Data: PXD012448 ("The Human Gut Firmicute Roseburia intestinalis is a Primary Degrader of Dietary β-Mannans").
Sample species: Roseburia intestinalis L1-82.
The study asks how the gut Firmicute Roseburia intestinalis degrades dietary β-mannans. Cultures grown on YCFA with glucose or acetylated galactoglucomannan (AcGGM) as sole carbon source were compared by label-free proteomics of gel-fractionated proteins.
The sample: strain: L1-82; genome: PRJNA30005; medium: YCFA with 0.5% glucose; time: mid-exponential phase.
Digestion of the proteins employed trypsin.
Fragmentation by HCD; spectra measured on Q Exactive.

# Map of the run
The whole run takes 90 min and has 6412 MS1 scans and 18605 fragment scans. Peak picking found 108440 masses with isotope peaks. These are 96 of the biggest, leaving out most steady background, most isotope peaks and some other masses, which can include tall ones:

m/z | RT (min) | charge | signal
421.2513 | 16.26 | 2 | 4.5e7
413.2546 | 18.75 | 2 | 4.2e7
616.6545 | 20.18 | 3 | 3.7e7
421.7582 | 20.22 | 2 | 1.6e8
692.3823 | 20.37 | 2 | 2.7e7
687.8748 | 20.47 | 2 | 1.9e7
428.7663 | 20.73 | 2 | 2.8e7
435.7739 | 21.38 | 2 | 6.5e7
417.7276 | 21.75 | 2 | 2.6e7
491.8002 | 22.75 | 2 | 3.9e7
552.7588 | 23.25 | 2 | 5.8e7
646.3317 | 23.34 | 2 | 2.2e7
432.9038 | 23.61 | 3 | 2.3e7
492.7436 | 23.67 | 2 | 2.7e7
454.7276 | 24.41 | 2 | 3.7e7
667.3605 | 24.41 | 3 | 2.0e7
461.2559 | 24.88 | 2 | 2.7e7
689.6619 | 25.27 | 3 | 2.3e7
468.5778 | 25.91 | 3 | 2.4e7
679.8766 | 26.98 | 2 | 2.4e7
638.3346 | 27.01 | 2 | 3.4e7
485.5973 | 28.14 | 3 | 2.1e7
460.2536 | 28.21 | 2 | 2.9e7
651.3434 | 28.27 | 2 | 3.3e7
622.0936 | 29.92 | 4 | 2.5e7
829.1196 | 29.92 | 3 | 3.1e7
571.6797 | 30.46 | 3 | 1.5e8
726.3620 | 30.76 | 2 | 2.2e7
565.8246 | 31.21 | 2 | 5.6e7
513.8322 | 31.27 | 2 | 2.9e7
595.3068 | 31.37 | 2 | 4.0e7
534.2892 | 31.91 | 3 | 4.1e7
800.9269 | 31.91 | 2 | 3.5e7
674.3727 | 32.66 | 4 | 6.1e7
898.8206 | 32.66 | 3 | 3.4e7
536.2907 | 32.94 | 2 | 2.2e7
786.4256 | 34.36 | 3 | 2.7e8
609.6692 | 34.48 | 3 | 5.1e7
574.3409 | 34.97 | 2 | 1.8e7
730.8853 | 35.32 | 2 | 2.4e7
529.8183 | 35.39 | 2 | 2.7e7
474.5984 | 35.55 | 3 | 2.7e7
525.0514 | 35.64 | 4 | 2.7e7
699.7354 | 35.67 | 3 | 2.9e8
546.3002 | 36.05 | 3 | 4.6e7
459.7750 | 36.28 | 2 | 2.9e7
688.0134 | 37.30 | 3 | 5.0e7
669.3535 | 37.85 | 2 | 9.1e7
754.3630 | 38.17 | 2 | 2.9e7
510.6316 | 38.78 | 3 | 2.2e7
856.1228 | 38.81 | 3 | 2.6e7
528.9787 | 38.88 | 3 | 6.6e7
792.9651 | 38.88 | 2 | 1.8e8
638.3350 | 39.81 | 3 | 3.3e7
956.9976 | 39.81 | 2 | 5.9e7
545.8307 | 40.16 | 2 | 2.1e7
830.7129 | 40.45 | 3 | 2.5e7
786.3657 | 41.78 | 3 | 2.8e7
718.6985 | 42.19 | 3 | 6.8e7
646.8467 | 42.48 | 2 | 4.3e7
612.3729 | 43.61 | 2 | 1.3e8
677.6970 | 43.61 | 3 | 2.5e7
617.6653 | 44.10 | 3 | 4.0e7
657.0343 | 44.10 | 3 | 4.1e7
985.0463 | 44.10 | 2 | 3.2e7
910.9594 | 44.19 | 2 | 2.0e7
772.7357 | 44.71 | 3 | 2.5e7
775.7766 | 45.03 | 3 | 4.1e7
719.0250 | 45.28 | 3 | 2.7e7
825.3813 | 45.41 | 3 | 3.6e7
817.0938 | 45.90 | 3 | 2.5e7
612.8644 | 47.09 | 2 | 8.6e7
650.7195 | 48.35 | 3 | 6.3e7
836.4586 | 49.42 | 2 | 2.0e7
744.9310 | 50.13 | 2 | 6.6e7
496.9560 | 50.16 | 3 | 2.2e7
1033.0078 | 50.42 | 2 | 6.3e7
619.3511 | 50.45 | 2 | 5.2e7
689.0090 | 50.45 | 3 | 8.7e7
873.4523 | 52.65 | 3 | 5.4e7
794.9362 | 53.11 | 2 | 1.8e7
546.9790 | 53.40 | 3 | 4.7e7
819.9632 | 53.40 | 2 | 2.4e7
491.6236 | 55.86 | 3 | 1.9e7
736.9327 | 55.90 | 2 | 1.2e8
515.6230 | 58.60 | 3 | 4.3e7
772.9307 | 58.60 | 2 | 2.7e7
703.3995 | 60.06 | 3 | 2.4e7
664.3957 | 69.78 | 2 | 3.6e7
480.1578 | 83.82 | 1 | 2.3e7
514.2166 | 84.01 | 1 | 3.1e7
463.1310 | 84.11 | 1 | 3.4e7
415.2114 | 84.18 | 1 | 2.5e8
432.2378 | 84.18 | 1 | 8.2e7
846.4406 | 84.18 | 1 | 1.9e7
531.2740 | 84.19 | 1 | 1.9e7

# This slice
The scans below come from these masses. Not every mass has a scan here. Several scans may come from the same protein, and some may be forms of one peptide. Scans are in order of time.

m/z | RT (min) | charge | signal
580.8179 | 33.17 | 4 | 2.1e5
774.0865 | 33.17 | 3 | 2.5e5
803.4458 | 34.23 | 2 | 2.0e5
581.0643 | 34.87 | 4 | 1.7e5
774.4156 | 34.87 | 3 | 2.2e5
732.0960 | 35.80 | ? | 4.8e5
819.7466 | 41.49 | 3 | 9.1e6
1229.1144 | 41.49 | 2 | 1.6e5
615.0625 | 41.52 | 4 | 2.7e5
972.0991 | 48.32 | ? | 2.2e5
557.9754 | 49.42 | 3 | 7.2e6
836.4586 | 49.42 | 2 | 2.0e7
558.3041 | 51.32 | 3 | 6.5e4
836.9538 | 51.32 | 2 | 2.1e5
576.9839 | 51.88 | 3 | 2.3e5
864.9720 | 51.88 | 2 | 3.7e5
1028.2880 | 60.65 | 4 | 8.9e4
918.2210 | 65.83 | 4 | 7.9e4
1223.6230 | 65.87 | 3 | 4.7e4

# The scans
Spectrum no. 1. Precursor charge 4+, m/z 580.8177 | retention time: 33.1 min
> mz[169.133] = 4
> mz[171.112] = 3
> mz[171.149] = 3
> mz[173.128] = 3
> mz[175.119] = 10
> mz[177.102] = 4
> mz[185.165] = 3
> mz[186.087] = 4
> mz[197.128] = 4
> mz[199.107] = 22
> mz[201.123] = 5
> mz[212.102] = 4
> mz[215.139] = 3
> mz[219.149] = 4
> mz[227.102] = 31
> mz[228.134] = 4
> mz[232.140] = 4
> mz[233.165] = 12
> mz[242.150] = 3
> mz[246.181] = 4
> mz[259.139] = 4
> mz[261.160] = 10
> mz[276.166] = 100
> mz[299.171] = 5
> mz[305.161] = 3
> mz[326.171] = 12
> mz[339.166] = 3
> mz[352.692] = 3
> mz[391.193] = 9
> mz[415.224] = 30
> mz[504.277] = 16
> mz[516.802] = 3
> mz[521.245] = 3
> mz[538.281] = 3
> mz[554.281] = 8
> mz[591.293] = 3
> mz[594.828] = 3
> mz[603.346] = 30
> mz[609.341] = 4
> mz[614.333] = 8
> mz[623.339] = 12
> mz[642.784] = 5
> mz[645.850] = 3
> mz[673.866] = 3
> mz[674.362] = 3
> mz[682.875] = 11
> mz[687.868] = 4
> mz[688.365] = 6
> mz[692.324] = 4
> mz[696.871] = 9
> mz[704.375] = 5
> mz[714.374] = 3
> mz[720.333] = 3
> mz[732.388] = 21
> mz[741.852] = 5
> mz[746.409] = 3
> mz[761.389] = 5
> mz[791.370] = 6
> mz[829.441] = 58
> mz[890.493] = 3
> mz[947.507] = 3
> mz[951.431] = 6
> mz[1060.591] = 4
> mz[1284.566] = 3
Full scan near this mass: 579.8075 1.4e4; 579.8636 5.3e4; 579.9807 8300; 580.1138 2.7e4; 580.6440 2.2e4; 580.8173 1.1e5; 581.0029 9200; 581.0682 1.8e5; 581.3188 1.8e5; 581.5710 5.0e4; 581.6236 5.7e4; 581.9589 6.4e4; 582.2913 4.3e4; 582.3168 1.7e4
Candidate: GTAGPHKIQGIGAGFVPEVLDTR [secure, 99%]
Protein: cysteine synthase (cysK, C7GAZ8)
What each peak is:
- 169.133: internal VP-CO
- 171.112: internal GI
- 175.119: y1
- 186.087: internal QG
- 197.128: internal VP
- 199.107: internal PE-CO
- 212.102: b3-H2O
- 227.102: internal PE
- 228.134: internal GIG
- 242.150: internal IQ
- 259.139: y2-NH3
- 276.166: y2
- 299.171: internal IQG
- 326.171: internal VPE
- 391.193: y3
- 415.224: y7++
- 504.277: y4
- 521.245: b6
- 554.281: internal PEVLD
- 594.828: b13++
- 603.346: y5
- 614.333: b14-H2O++
- 623.339: b14++
- 687.868: b15-H2O++
- 688.365: b15-NH3++
- 696.871: b15++
- 714.374: y6-H2O
- 732.388: y6
- 746.409: b16++
- 829.441: y7
- 947.507: b10
- 1060.591: b11

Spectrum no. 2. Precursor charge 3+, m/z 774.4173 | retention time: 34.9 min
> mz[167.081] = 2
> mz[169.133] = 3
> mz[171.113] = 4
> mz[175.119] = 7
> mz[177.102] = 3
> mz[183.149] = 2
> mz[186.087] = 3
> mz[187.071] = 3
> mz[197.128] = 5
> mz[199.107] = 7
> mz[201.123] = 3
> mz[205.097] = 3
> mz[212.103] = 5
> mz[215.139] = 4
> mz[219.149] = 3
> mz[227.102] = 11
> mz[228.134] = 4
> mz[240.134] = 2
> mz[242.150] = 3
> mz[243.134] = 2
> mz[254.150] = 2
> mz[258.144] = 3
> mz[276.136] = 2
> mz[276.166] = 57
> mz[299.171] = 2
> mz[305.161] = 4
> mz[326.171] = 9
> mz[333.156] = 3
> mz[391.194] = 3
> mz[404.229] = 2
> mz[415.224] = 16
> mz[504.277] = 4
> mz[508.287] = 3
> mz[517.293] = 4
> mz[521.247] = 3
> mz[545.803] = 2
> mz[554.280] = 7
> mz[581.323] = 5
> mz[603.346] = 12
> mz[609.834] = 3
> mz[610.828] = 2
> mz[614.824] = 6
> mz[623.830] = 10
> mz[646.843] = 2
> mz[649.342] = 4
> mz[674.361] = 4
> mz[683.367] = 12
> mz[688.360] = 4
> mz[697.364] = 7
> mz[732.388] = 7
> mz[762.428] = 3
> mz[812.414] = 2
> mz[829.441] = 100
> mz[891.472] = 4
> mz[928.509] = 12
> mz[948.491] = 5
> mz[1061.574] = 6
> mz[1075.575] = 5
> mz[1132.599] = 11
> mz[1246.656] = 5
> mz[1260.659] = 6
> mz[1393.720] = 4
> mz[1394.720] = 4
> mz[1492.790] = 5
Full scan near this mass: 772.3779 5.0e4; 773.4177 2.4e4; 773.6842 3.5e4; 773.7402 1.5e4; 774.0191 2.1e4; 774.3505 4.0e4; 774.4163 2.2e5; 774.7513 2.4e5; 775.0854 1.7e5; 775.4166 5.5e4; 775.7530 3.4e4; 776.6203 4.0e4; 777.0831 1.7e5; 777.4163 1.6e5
Relative to scan 1, this peptide measures about 0.99 Da heavier. Recurring here: that scan's y1, y2, y3, y4, y5, y6, y7 and y7++. Shifted by that mass, divided by the ion's charge: that scan's b10 to 948.491, b11 to 1061.574, b14++ to 623.830, b15++ to 697.364.
Candidate: GTAGPHKIQ[Deamidated]GIGAGFVPEVLDTR [secure, 99%]
Protein: cysteine synthase (cysK, C7GAZ8)
What each peak is:
- 169.133: internal VP-CO
- 171.113: internal GI
- 175.119: y1
- 177.102: internal GF-CO
- 186.087: internal GAG
- 187.071: internal Q[Deamidated]G
- 197.128: internal VP
- 199.107: internal PE-CO
- 205.097: internal GF
- 212.103: b3-H2O
- 215.139: internal IQ[Deamidated]-CO
- 227.102: internal PE
- 228.134: internal GIG
- 242.150: internal IGA
- 243.134: internal IQ[Deamidated]
- 276.136: internal AGF
- 276.166: y2
- 299.171: internal GIGA
- 326.171: internal VPE
- 333.156: internal GAGF
- 391.194: y3
- 415.224: y7++
- 504.277: y4
- 508.287: internal HKIQ[Deamidated]
- 521.247: b6
- 554.280: internal PEVLD
- 603.346: y5
- 614.824: b14-H2O++
- 623.830: b14++
- 649.342: b7
- 688.360: b15-H2O++
- 697.364: b15++
- 732.388: y6
- 762.428: b8
- 812.414: y7-NH3
- 829.441: y7
- 891.472: b9
- 928.509: y8
- 948.491: b10
- 1061.574: b11
- 1075.575: y9
- 1132.599: y10
- 1246.656: b14
- 1260.659: y12
- 1393.720: b15
- 1394.720: b15 13C
- 1492.790: b16

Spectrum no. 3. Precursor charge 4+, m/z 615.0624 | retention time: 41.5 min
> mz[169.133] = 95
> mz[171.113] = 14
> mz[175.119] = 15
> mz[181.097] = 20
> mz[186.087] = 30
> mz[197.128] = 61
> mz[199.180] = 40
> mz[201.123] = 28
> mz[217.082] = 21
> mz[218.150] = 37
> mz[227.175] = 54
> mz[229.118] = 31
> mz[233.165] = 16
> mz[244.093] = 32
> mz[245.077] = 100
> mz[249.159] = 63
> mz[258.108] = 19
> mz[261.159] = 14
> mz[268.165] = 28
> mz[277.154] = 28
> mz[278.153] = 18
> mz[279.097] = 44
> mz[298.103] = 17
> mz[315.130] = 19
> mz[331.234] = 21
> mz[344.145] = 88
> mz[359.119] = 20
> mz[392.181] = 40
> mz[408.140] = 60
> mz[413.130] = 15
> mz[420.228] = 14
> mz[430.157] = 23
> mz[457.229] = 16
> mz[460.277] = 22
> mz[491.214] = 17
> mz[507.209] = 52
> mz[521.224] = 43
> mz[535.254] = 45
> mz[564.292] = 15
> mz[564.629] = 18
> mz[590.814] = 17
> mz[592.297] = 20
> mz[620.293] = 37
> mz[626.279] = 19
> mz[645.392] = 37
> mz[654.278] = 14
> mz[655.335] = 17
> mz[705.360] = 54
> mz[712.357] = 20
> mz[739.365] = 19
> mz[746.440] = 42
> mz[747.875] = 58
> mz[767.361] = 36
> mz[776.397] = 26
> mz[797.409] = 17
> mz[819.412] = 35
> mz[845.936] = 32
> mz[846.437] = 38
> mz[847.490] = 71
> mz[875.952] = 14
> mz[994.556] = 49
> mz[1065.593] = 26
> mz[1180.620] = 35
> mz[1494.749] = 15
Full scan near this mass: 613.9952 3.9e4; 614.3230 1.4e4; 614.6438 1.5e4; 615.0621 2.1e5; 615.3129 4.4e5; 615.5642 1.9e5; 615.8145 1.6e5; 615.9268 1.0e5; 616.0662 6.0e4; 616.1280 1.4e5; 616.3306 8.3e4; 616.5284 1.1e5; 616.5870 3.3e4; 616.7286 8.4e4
Candidate: IYDEVFPVANEDAFTTGKELAK [secure, 99%]
Protein: cysteine synthase (cysK, C7GAZ8)
What each peak is:
- 201.123: y2-NH3
- 218.150: y2
- 249.159: a2
- 268.165: internal PVA
- 277.154: b2
- 315.130: internal ANE
- 331.234: y3
- 344.145: internal DEV
- 359.119: internal NED
- 392.181: b3
- 408.140: internal YDE
- 430.157: internal ANED
- 460.277: y4
- 491.214: internal DEVF
- 507.209: internal YDEV
- 521.224: b4
- 564.292: y16+++
- 564.629: y16+++ 13C
- 590.814: y11++
- 592.297: a5
- 620.293: b5
- 626.279: internal PVANED
- 645.392: y6
- 655.335: y12++
- 712.357: y13++
- 739.365: y14-NH3++
- 746.440: y7
- 747.875: y14++
- 767.361: b6
- 797.409: y15++
- 845.936: y16++
- 846.437: y16++ 13C
- 847.490: y8
- 994.556: y9
- 1065.593: y10
- 1180.620: y11
- 1494.749: y14

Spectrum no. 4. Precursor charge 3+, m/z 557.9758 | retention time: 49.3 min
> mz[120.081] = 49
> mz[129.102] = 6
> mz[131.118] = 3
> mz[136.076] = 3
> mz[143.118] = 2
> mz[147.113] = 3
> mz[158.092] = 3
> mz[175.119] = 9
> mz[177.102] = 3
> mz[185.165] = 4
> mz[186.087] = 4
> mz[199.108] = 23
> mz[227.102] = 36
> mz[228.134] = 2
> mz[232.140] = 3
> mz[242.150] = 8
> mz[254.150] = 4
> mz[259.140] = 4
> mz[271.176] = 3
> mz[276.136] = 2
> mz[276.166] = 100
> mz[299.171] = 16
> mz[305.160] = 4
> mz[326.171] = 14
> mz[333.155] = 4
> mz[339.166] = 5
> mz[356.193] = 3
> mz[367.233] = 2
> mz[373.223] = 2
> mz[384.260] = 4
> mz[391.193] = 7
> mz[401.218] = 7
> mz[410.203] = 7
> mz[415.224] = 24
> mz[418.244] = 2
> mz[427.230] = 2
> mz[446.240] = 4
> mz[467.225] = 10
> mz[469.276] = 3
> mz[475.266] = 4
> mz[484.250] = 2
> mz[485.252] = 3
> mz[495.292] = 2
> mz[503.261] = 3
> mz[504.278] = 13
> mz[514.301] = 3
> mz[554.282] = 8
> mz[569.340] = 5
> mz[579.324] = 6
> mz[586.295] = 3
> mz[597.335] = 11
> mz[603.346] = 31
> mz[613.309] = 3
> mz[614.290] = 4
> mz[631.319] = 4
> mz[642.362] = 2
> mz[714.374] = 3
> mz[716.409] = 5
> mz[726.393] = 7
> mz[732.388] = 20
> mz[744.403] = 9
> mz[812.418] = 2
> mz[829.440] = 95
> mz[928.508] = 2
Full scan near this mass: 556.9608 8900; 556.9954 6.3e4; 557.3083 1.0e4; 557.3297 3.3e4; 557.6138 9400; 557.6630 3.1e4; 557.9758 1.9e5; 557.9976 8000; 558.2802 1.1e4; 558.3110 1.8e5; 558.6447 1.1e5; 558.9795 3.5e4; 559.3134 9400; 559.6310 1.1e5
Compared with scan 1, the neutral mass is about 648.34 Da lighter. The peaks in common include scan 1's y1, y2, y3, y4, y5, y6, y7 and y7++. Moved by the same mass: scan 1's b10 to 299.171 (b3 here).
Candidate: IQGIGAGFVPEVLDTR [secure, 99%]
Protein: cysteine synthase (cysK, C7GAZ8)
What each peak is:
- 120.081: F immonium
- 158.092: y1-NH3
- 175.119: y1
- 186.087: internal QG
- 199.108: internal PE-CO
- 227.102: internal PE
- 228.134: internal GIG
- 242.150: b2
- 259.140: y2-NH3
- 271.176: a3
- 276.136: internal AGF
- 276.166: y2
- 299.171: b3
- 326.171: internal VPE
- 333.155: internal GAGF
- 356.193: internal QGIG
- 391.193: y3
- 401.218: internal GFVP
- 415.224: y7++
- 469.276: b5
- 504.278: y4
- 554.282: internal PEVLD
- 569.340: a7
- 579.324: b7-H2O
- 597.335: b7
- 603.346: y5
- 714.374: y6-H2O
- 716.409: a8
- 726.393: b8-H2O
- 732.388: y6
- 744.403: b8
- 812.418: y7-NH3
- 829.440: y7
- 928.508: y8

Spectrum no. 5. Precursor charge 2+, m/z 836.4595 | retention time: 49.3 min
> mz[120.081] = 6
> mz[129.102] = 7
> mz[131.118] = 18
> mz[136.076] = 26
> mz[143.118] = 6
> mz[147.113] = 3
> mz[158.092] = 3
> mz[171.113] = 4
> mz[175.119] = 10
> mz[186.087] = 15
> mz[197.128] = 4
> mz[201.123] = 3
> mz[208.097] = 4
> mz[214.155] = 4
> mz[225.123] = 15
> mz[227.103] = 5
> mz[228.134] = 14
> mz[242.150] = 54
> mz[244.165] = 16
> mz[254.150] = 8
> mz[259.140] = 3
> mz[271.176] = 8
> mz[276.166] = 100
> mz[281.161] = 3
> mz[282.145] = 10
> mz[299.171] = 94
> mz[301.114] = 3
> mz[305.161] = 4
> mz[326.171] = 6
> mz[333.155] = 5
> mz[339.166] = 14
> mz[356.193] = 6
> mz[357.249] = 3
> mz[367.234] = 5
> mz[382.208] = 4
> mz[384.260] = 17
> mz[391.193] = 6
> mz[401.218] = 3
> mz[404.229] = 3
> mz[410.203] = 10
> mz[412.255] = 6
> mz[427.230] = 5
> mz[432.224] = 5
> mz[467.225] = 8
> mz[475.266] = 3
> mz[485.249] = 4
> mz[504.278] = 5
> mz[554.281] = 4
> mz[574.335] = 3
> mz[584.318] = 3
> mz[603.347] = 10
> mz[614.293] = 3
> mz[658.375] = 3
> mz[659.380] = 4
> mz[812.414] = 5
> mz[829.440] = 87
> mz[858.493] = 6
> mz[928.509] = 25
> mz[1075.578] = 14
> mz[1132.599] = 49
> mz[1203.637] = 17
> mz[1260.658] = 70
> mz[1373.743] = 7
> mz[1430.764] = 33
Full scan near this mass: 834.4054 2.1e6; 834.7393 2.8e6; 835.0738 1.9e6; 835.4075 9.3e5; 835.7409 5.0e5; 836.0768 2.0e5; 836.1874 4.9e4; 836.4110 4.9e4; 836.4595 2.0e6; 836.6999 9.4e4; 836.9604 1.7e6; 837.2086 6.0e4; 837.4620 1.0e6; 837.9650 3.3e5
The same neutral mass as scan 4, at another charge and at about the same time. Recurring here: scan 4's b3, y1, y2, y3, y4, y5, y7 and y8.
Candidate: IQGIGAGFVPEVLDTR [secure, 99%]
Protein: cysteine synthase (cysK, C7GAZ8)
What each peak is:
- 120.081: F immonium
- 143.118: internal GI-CO
- 158.092: y1-NH3
- 171.113: internal GI
- 175.119: y1
- 186.087: internal QG
- 197.128: internal VP
- 214.155: a2
- 225.123: b2-NH3
- 227.103: internal PE
- 228.134: internal GIG
- 242.150: b2
- 259.140: y2-NH3
- 271.176: a3
- 276.166: y2
- 281.161: b3-H2O
- 282.145: b3-NH3
- 299.171: b3
- 326.171: internal VPE
- 333.155: internal GAGF
- 356.193: internal QGIG
- 384.260: a4
- 391.193: y3
- 401.218: internal GFVP
- 412.255: b4
- 504.278: y4
- 554.281: internal PEVLD
- 603.347: y5
- 812.414: y7-NH3
- 829.440: y7
- 928.509: y8
- 1075.578: y9
- 1132.599: y10
- 1203.637: y11
- 1260.658: y12
- 1373.743: y13
- 1430.764: y14

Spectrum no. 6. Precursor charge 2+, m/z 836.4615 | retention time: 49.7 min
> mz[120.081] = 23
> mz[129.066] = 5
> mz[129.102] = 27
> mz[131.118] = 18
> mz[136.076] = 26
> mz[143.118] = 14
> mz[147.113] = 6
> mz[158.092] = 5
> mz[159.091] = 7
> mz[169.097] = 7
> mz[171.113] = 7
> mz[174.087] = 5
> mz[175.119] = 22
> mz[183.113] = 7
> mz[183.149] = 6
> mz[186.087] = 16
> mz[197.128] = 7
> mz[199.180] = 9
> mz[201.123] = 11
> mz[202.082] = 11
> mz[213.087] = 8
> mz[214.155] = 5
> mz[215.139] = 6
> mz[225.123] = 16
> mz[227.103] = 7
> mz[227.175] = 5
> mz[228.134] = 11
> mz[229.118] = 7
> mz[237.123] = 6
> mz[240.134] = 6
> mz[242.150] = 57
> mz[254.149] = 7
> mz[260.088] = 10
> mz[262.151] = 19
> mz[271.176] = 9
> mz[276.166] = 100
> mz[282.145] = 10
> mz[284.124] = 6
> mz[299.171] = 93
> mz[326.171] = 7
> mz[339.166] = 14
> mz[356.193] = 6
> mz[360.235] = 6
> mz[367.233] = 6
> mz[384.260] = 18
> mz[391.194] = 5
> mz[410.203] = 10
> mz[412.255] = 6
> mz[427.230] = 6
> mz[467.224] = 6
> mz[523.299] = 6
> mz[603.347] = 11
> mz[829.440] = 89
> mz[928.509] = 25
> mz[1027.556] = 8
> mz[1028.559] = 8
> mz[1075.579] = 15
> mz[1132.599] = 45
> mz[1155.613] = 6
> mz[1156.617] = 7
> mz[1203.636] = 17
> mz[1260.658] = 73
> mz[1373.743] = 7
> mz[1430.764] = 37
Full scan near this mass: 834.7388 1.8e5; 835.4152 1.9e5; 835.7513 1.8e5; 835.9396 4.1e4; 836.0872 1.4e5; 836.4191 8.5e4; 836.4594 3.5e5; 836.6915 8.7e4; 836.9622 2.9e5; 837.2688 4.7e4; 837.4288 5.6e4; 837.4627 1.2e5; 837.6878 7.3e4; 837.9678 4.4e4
The same neutral mass as scan 4, in a different charge state and at about the same time. Shared peaks include scan 4's b2, b3, y1, y2, y3, y5, y7 and y8.
Candidate: IQGIGAGFVPEVLDTR [secure, 99%]
Protein: cysteine synthase (cysK, C7GAZ8)
What each peak is:
- 120.081: F immonium
- 129.066: internal GA
- 143.118: internal GI-CO
- 158.092: y1-NH3
- 171.113: internal GI
- 175.119: y1
- 186.087: internal QG
- 197.128: internal VP
- 201.123: internal EV-CO
- 214.155: a2
- 225.123: b2-NH3
- 227.103: internal PE
- 228.134: internal GIG
- 229.118: internal EV
- 242.150: b2
- 271.176: a3
- 276.166: y2
- 282.145: b3-NH3
- 299.171: b3
- 326.171: internal VPE
- 356.193: internal QGIG
- 384.260: a4
- 391.194: y3
- 412.255: b4
- 603.347: y5
- 829.440: y7
- 928.509: y8
- 1075.579: y9
- 1132.599: y10
- 1203.636: y11
- 1260.658: y12
- 1373.743: y13
- 1430.764: y14

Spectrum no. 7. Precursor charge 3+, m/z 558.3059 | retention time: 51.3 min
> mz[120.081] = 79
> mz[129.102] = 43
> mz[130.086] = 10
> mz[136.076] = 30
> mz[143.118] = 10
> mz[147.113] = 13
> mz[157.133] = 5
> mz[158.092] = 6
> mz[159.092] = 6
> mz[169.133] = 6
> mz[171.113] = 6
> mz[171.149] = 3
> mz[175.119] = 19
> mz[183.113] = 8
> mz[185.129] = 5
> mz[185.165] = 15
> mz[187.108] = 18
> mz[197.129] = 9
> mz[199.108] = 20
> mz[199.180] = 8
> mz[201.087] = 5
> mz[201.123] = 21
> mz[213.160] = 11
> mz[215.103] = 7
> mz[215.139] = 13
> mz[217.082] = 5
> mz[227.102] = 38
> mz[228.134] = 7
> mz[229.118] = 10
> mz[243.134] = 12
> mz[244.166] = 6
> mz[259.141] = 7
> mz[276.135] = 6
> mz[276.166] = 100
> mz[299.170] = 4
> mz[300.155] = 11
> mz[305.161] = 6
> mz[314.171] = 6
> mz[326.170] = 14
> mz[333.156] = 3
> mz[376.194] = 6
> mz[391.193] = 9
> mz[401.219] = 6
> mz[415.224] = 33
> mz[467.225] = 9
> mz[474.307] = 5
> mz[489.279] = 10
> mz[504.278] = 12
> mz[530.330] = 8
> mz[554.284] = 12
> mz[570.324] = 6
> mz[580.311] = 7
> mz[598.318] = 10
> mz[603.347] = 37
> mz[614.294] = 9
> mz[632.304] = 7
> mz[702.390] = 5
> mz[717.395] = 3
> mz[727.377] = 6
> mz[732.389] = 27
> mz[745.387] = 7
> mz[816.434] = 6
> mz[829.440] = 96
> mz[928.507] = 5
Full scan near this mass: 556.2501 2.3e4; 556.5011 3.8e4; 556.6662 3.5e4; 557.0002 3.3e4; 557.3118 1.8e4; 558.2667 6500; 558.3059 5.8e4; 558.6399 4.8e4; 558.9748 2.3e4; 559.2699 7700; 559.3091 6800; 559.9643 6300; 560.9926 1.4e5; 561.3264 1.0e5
Relative to scan 6, this peptide measures about 0.99 Da heavier. Recurring here: that scan's y1, y2, y3, y5, y7 and y8. Shifted by that mass: that scan's b2 to 243.134, b3 to 300.155.
Candidate: IQ[Deamidated]GIGAGFVPEVLDTR [secure, 98%]
Protein: cysteine synthase (cysK, C7GAZ8)
What each peak is:
- 120.081: F immonium
- 143.118: internal GI-CO
- 158.092: y1-NH3
- 169.133: internal VP-CO
- 171.113: internal GI
- 175.119: y1
- 185.165: internal VL-CO
- 197.129: internal VP
- 199.108: internal PE-CO
- 201.123: internal EV-CO
- 213.160: internal VL
- 215.139: a2
- 217.082: internal DT
- 227.102: internal PE
- 228.134: internal GIG
- 229.118: internal EV
- 243.134: b2
- 259.141: y2-NH3
- 276.135: internal AGF
- 276.166: y2
- 299.170: internal GIGA
- 300.155: b3
- 326.170: internal VPE
- 333.156: internal GAGF
- 391.193: y3
- 401.219: internal GFVP
- 415.224: y7++
- 504.278: y4
- 554.284: internal PEVLD
- 570.324: a7
- 580.311: b7-H2O
- 598.318: b7
- 603.347: y5
- 717.395: a8
- 727.377: b8-H2O
- 732.389: y6
- 745.387: b8
- 829.440: y7
- 928.507: y8

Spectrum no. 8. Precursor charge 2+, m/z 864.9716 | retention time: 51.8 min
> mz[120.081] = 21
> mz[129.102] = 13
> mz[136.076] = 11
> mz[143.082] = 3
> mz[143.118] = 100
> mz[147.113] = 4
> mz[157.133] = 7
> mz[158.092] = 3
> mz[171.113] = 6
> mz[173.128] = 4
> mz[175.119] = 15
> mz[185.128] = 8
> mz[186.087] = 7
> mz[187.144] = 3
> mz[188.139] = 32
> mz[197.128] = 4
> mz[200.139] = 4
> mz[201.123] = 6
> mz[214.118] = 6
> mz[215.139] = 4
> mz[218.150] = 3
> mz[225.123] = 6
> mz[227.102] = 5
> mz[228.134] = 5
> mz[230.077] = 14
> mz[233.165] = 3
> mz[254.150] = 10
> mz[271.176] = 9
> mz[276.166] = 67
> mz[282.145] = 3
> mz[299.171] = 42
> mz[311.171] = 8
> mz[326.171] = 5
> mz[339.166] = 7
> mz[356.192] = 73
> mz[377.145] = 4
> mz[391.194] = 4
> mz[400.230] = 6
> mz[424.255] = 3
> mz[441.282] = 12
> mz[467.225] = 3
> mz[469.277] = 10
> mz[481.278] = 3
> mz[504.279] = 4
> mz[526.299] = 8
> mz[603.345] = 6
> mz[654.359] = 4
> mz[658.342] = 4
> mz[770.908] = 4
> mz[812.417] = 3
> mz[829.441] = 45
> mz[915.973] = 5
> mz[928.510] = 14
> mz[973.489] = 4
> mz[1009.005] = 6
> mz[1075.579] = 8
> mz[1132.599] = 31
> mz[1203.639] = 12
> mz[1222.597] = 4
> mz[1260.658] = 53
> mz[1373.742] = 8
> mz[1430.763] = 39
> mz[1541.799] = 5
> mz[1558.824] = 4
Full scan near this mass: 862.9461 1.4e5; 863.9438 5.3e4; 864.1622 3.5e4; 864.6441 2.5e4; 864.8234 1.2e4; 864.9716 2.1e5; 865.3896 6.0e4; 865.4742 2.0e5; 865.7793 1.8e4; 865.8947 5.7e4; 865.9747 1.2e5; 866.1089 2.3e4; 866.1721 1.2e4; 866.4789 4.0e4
Relative to scan 6, the neutral mass is about 57.02 Da heavier. Recurring here: scan 6's y7, y8, y9, y10, y11, y12, y13 and y14. Shifted by that mass: scan 6's b2 to 299.171, b3 to 356.192, b4 to 469.277.
Candidate: [Carbamidomethyl]-IQGIGAGFVPEVLDTR [probable, 90%]
Protein: cysteine synthase (cysK, C7GAZ8)
What each peak is:
- 120.081: F immonium
- 143.118: a1
- 158.092: y1-NH3
- 171.113: b1
- 175.119: y1
- 186.087: internal QG
- 197.128: internal VP
- 227.102: internal PE
- 228.134: internal GIG
- 271.176: a2
- 276.166: y2
- 282.145: b2-NH3
- 299.171: b2
- 326.171: internal VPE
- 339.166: b3-NH3
- 356.192: b3
- 391.194: y3
- 441.282: a4
- 469.277: b4
- 504.279: y4
- 526.299: b5
- 603.345: y5
- 654.359: b7
- 770.908: y15-H2O++
- 812.417: y7-NH3
- 829.441: y7
- 928.510: y8
- 1075.579: y9
- 1132.599: y10
- 1203.639: y11
- 1260.658: y12
- 1373.742: y13
- 1430.763: y14
- 1541.799: y15-NH3
- 1558.824: y15

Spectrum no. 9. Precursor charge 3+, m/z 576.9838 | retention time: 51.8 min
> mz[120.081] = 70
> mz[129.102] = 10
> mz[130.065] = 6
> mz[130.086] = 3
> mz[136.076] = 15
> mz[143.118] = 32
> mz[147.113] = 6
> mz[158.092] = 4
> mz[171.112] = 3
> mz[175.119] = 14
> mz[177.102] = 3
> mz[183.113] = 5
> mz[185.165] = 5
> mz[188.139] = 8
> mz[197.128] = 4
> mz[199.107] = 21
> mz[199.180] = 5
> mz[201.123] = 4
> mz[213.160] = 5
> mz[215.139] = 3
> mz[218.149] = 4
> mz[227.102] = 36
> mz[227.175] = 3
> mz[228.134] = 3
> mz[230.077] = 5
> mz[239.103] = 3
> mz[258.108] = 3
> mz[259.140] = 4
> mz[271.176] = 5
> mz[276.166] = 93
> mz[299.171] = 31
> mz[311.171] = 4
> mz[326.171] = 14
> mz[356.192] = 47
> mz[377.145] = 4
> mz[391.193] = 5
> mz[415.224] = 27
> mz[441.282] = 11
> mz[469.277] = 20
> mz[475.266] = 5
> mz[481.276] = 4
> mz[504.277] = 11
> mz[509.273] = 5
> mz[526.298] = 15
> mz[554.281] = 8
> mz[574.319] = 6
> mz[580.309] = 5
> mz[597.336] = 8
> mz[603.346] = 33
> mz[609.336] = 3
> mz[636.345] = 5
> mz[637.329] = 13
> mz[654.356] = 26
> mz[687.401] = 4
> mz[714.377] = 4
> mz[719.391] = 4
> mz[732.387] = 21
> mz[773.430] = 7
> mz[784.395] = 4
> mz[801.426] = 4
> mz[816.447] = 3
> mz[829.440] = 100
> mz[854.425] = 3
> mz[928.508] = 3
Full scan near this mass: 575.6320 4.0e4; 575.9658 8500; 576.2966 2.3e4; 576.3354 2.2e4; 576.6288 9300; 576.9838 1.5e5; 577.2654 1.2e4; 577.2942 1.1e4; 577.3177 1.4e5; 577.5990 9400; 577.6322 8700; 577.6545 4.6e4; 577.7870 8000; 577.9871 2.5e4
The same neutral mass as scan 8, at another charge and at about the same time. Recurring here: scan 8's b7, y1, y2, y3, y4, y5, y7 and y8.
Candidate: [Carbamidomethyl]-IQGIGAGFVPEVLDTR [probable, 90%]
Protein: cysteine synthase (cysK, C7GAZ8)
What each peak is:
- 120.081: F immonium
- 143.118: a1
- 158.092: y1-NH3
- 171.112: b1
- 175.119: y1
- 185.165: internal VL-CO
- 197.128: internal VP
- 199.107: internal PE-CO
- 213.160: internal VL
- 227.102: internal PE
- 228.134: internal GIG
- 259.140: y2-NH3
- 271.176: a2
- 276.166: y2
- 299.171: b2
- 326.171: internal VPE
- 356.192: b3
- 391.193: y3
- 415.224: y7++
- 441.282: a4
- 469.277: b4
- 504.277: y4
- 509.273: b5-NH3
- 526.298: b5
- 554.281: internal PEVLD
- 580.309: b6-NH3
- 597.336: b6
- 603.346: y5
- 636.345: b7-H2O
- 637.329: b7-NH3
- 654.356: b7
- 714.377: y6-H2O
- 732.387: y6
- 773.430: a8
- 784.395: b8-NH3
- 801.426: b8
- 829.440: y7
- 928.508: y8

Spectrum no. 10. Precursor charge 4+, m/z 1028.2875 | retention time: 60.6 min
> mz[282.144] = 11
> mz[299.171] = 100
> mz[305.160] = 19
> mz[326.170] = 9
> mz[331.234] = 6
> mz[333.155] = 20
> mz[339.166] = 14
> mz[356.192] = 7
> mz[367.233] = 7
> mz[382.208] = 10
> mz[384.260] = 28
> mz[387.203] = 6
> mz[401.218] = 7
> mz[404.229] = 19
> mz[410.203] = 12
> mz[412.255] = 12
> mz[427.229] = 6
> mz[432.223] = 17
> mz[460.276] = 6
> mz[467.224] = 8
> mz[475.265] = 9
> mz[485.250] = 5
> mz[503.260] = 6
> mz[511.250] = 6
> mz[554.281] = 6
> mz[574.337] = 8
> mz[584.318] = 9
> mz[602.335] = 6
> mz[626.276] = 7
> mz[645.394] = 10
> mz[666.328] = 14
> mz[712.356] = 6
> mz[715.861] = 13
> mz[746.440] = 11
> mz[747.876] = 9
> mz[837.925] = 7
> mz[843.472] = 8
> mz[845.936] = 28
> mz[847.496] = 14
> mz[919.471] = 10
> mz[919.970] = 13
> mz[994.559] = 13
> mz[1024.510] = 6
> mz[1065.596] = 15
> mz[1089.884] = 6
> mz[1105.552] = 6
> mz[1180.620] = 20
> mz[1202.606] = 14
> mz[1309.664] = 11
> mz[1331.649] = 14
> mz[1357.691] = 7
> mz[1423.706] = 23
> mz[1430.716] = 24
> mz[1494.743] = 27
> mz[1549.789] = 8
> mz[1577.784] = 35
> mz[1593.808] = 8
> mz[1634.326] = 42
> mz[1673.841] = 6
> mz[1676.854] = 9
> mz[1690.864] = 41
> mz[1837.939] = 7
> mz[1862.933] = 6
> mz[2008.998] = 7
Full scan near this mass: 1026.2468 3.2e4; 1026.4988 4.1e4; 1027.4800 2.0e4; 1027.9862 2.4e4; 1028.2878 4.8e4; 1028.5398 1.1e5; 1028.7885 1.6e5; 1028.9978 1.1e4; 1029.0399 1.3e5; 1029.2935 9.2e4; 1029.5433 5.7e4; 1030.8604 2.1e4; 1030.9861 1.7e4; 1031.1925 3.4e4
Against scan 3, this peptide measures about 1652.90 Da heavier. Recurring here: that scan's y7, y9, y10, y11, y13++, y14, y14++ and y16++.
Candidate: IQGIGAGFVPEVLDTRIYDEVFPVANEDAFTTGKELAK [probable, 90%]
Protein: cysteine synthase (cysK, C7GAZ8)
What each peak is:
- 282.144: b3-NH3
- 299.171: b3
- 326.170: internal VPE
- 331.234: y3
- 333.155: internal GAGF
- 356.192: internal QGIG
- 382.208: internal PVAN
- 384.260: a4
- 401.218: internal GFVP
- 412.255: b4
- 460.276: y4
- 511.250: internal PVANE
- 554.281: internal PEVLD
- 626.276: internal PVANED
- 645.394: y6
- 712.356: y13++
- 746.440: y7
- 747.876: y14++
- 843.472: b9
- 845.936: y16++
- 919.471: y17++
- 919.970: y17++ 13C
- 994.559: y9
- 1065.596: y10
- 1089.884: y29+++
- 1180.620: y11
- 1309.664: y12
- 1357.691: y24++
- 1423.706: y13
- 1494.743: y14
- 1549.789: b29-H2O++
- 1593.808: y15
- 1634.326: y29++
- 1673.841: y16-NH3
- 1690.864: y16
- 1837.939: y17

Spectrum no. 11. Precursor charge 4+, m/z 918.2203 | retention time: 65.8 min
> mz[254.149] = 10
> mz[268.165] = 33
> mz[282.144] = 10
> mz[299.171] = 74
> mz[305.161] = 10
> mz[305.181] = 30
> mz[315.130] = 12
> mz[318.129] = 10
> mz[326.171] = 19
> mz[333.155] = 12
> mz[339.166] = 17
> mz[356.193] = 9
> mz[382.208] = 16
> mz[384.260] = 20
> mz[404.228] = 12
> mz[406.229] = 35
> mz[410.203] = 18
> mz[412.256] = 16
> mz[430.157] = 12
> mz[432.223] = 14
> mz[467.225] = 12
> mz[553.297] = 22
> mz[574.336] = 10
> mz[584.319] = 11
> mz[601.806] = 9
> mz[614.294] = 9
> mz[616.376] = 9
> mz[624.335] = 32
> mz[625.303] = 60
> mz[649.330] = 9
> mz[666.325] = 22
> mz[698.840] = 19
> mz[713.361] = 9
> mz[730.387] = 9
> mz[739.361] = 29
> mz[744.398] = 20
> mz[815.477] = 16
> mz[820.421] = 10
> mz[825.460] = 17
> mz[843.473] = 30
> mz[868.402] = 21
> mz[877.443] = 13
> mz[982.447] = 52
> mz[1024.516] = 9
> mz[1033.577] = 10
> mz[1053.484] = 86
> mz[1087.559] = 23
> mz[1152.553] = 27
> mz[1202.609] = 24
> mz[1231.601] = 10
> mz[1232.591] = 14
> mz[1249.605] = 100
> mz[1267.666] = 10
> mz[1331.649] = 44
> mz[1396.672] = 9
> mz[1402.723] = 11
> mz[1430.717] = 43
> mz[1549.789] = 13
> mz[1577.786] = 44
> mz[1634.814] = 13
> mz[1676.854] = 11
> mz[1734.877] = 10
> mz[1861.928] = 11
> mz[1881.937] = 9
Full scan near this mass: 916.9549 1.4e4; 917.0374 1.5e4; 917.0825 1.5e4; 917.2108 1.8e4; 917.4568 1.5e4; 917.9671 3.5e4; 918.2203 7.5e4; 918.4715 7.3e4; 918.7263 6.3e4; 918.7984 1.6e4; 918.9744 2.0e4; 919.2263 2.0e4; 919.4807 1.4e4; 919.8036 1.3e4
Candidate: IQGIGAGFVPEVLDTRIYDEVFPVANEDAFTTGK with an M+1 precursor [probable, 90%]
Protein: cysteine synthase (cysK, C7GAZ8)
What each peak is:
- 268.165: internal PVA
- 282.144: b3-NH3
- 299.171: b3
- 305.181: y3
- 315.130: internal ANE
- 326.171: internal VPE
- 333.155: internal GAGF
- 356.193: internal QGIG
- 382.208: internal PVAN
- 384.260: a4
- 406.229: y4
- 412.256: b4
- 430.157: internal ANED
- 553.297: y5
- 624.335: y6
- 625.303: y12++
- 698.840: y13++
- 739.361: y7
- 744.398: b8
- 815.477: a9
- 825.460: b9-H2O
- 843.473: b9
- 868.402: y8
- 982.447: y9
- 1053.484: y10
- 1087.559: b20++
- 1152.553: y11
- 1231.601: y12-H2O
- 1249.605: y12
- 1396.672: y13

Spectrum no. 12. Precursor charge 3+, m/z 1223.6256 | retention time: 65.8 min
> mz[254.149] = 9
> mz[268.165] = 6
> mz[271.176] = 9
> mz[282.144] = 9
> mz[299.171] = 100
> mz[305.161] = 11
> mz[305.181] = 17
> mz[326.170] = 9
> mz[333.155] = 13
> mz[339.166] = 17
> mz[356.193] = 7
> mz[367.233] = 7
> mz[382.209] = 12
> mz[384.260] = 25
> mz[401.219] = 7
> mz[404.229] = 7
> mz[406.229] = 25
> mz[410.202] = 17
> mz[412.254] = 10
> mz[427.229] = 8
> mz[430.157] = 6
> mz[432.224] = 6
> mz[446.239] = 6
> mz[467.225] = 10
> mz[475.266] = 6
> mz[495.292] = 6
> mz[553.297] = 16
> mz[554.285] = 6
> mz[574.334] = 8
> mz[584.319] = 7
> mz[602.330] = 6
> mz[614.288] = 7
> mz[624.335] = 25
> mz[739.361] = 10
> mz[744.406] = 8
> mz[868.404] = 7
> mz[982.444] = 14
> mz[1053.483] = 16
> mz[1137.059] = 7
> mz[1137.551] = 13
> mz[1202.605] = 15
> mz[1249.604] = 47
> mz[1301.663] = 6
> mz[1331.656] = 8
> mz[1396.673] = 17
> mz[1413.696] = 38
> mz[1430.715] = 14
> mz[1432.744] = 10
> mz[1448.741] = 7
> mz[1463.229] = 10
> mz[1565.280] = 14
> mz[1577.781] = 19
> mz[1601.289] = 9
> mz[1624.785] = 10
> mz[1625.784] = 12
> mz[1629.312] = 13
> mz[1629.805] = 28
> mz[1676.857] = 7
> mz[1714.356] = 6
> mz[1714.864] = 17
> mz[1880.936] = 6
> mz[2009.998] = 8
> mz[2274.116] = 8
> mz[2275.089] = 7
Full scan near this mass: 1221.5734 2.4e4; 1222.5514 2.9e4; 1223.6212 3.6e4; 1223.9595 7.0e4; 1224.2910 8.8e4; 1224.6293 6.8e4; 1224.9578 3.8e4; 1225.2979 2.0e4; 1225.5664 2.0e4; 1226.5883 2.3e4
Against scan 10, this peptide measures about 441.27 Da lighter. Shared peaks include scan 10's b3 and b4. Shifted by that mass: that scan's y7 to 305.181 (y3 here), y9 to 553.297 (y5 here), y10 to 624.335 (y6 here), y11 to 739.361 (y7 here), y12 to 868.404 (y8 here).
Candidate: IQGIGAGFVPEVLDTRIYDEVFPVANEDAFTTGK [secure, 99%]
Protein: cysteine synthase (cysK, C7GAZ8)
What each peak is:
- 268.165: internal PVA
- 271.176: a3
- 282.144: b3-NH3
- 299.171: b3
- 305.181: y3
- 326.170: internal VPE
- 333.155: internal GAGF
- 356.193: internal QGIG
- 382.209: internal PVAN
- 384.260: a4
- 401.219: internal GFVP
- 406.229: y4
- 412.254: b4
- 430.157: internal ANED
- 553.297: y5
- 554.285: internal PEVLD
- 624.335: y6
- 739.361: y7
- 744.406: b8
- 868.404: y8
- 982.444: y9
- 1053.483: y10
- 1137.059: y20++
- 1137.551: y20++ 13C
- 1249.604: y12
- 1396.673: y13
- 1413.696: y25++
- 1463.229: y26++
- 1565.280: y28++
- 1624.785: y15
- 1625.784: y15 13C
- 1629.312: y30++
- 1629.805: y30++ 13C
- 1714.356: y32++
- 1714.864: y32++ 13C

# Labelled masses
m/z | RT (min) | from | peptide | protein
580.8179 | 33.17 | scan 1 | GTAGPHKIQGIGAGFVPEVLDTR | cysK
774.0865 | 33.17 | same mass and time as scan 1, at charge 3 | GTAGPHKIQGIGAGFVPEVLDTR | cysK
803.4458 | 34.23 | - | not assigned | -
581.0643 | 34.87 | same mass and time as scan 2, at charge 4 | GTAGPHKIQ[Deamidated]GIGAGFVPEVLDTR | cysK
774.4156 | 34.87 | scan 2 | GTAGPHKIQ[Deamidated]GIGAGFVPEVLDTR | cysK
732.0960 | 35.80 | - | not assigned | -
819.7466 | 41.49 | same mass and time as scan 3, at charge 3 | IYDEVFPVANEDAFTTGKELAK | cysK
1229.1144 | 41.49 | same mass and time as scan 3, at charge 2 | IYDEVFPVANEDAFTTGKELAK | cysK
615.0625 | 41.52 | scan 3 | IYDEVFPVANEDAFTTGKELAK | cysK
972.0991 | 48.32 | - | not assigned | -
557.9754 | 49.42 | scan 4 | IQGIGAGFVPEVLDTR | cysK
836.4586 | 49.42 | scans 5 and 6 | IQGIGAGFVPEVLDTR | cysK
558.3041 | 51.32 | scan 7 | IQ[Deamidated]GIGAGFVPEVLDTR | cysK
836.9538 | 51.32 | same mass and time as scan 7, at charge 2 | IQ[Deamidated]GIGAGFVPEVLDTR | cysK
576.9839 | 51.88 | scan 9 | [Carbamidomethyl]-IQGIGAGFVPEVLDTR | cysK
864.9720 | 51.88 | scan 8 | [Carbamidomethyl]-IQGIGAGFVPEVLDTR | cysK
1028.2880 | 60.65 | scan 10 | IQGIGAGFVPEVLDTRIYDEVFPVANEDAFTTGKELAK | cysK
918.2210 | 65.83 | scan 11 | IQGIGAGFVPEVLDTRIYDEVFPVANEDAFTTGK with an M+1 precursor | cysK
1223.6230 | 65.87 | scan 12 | IQGIGAGFVPEVLDTRIYDEVFPVANEDAFTTGK | cysK

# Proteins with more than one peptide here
- Scans 1, 2, 3, 4, 5, 6, 7, 8, 9, 10, 11 and 12: 5 peptides of cysteine synthase (cysK, C7GAZ8). These scans cover residues 216-260 of its 310 residues.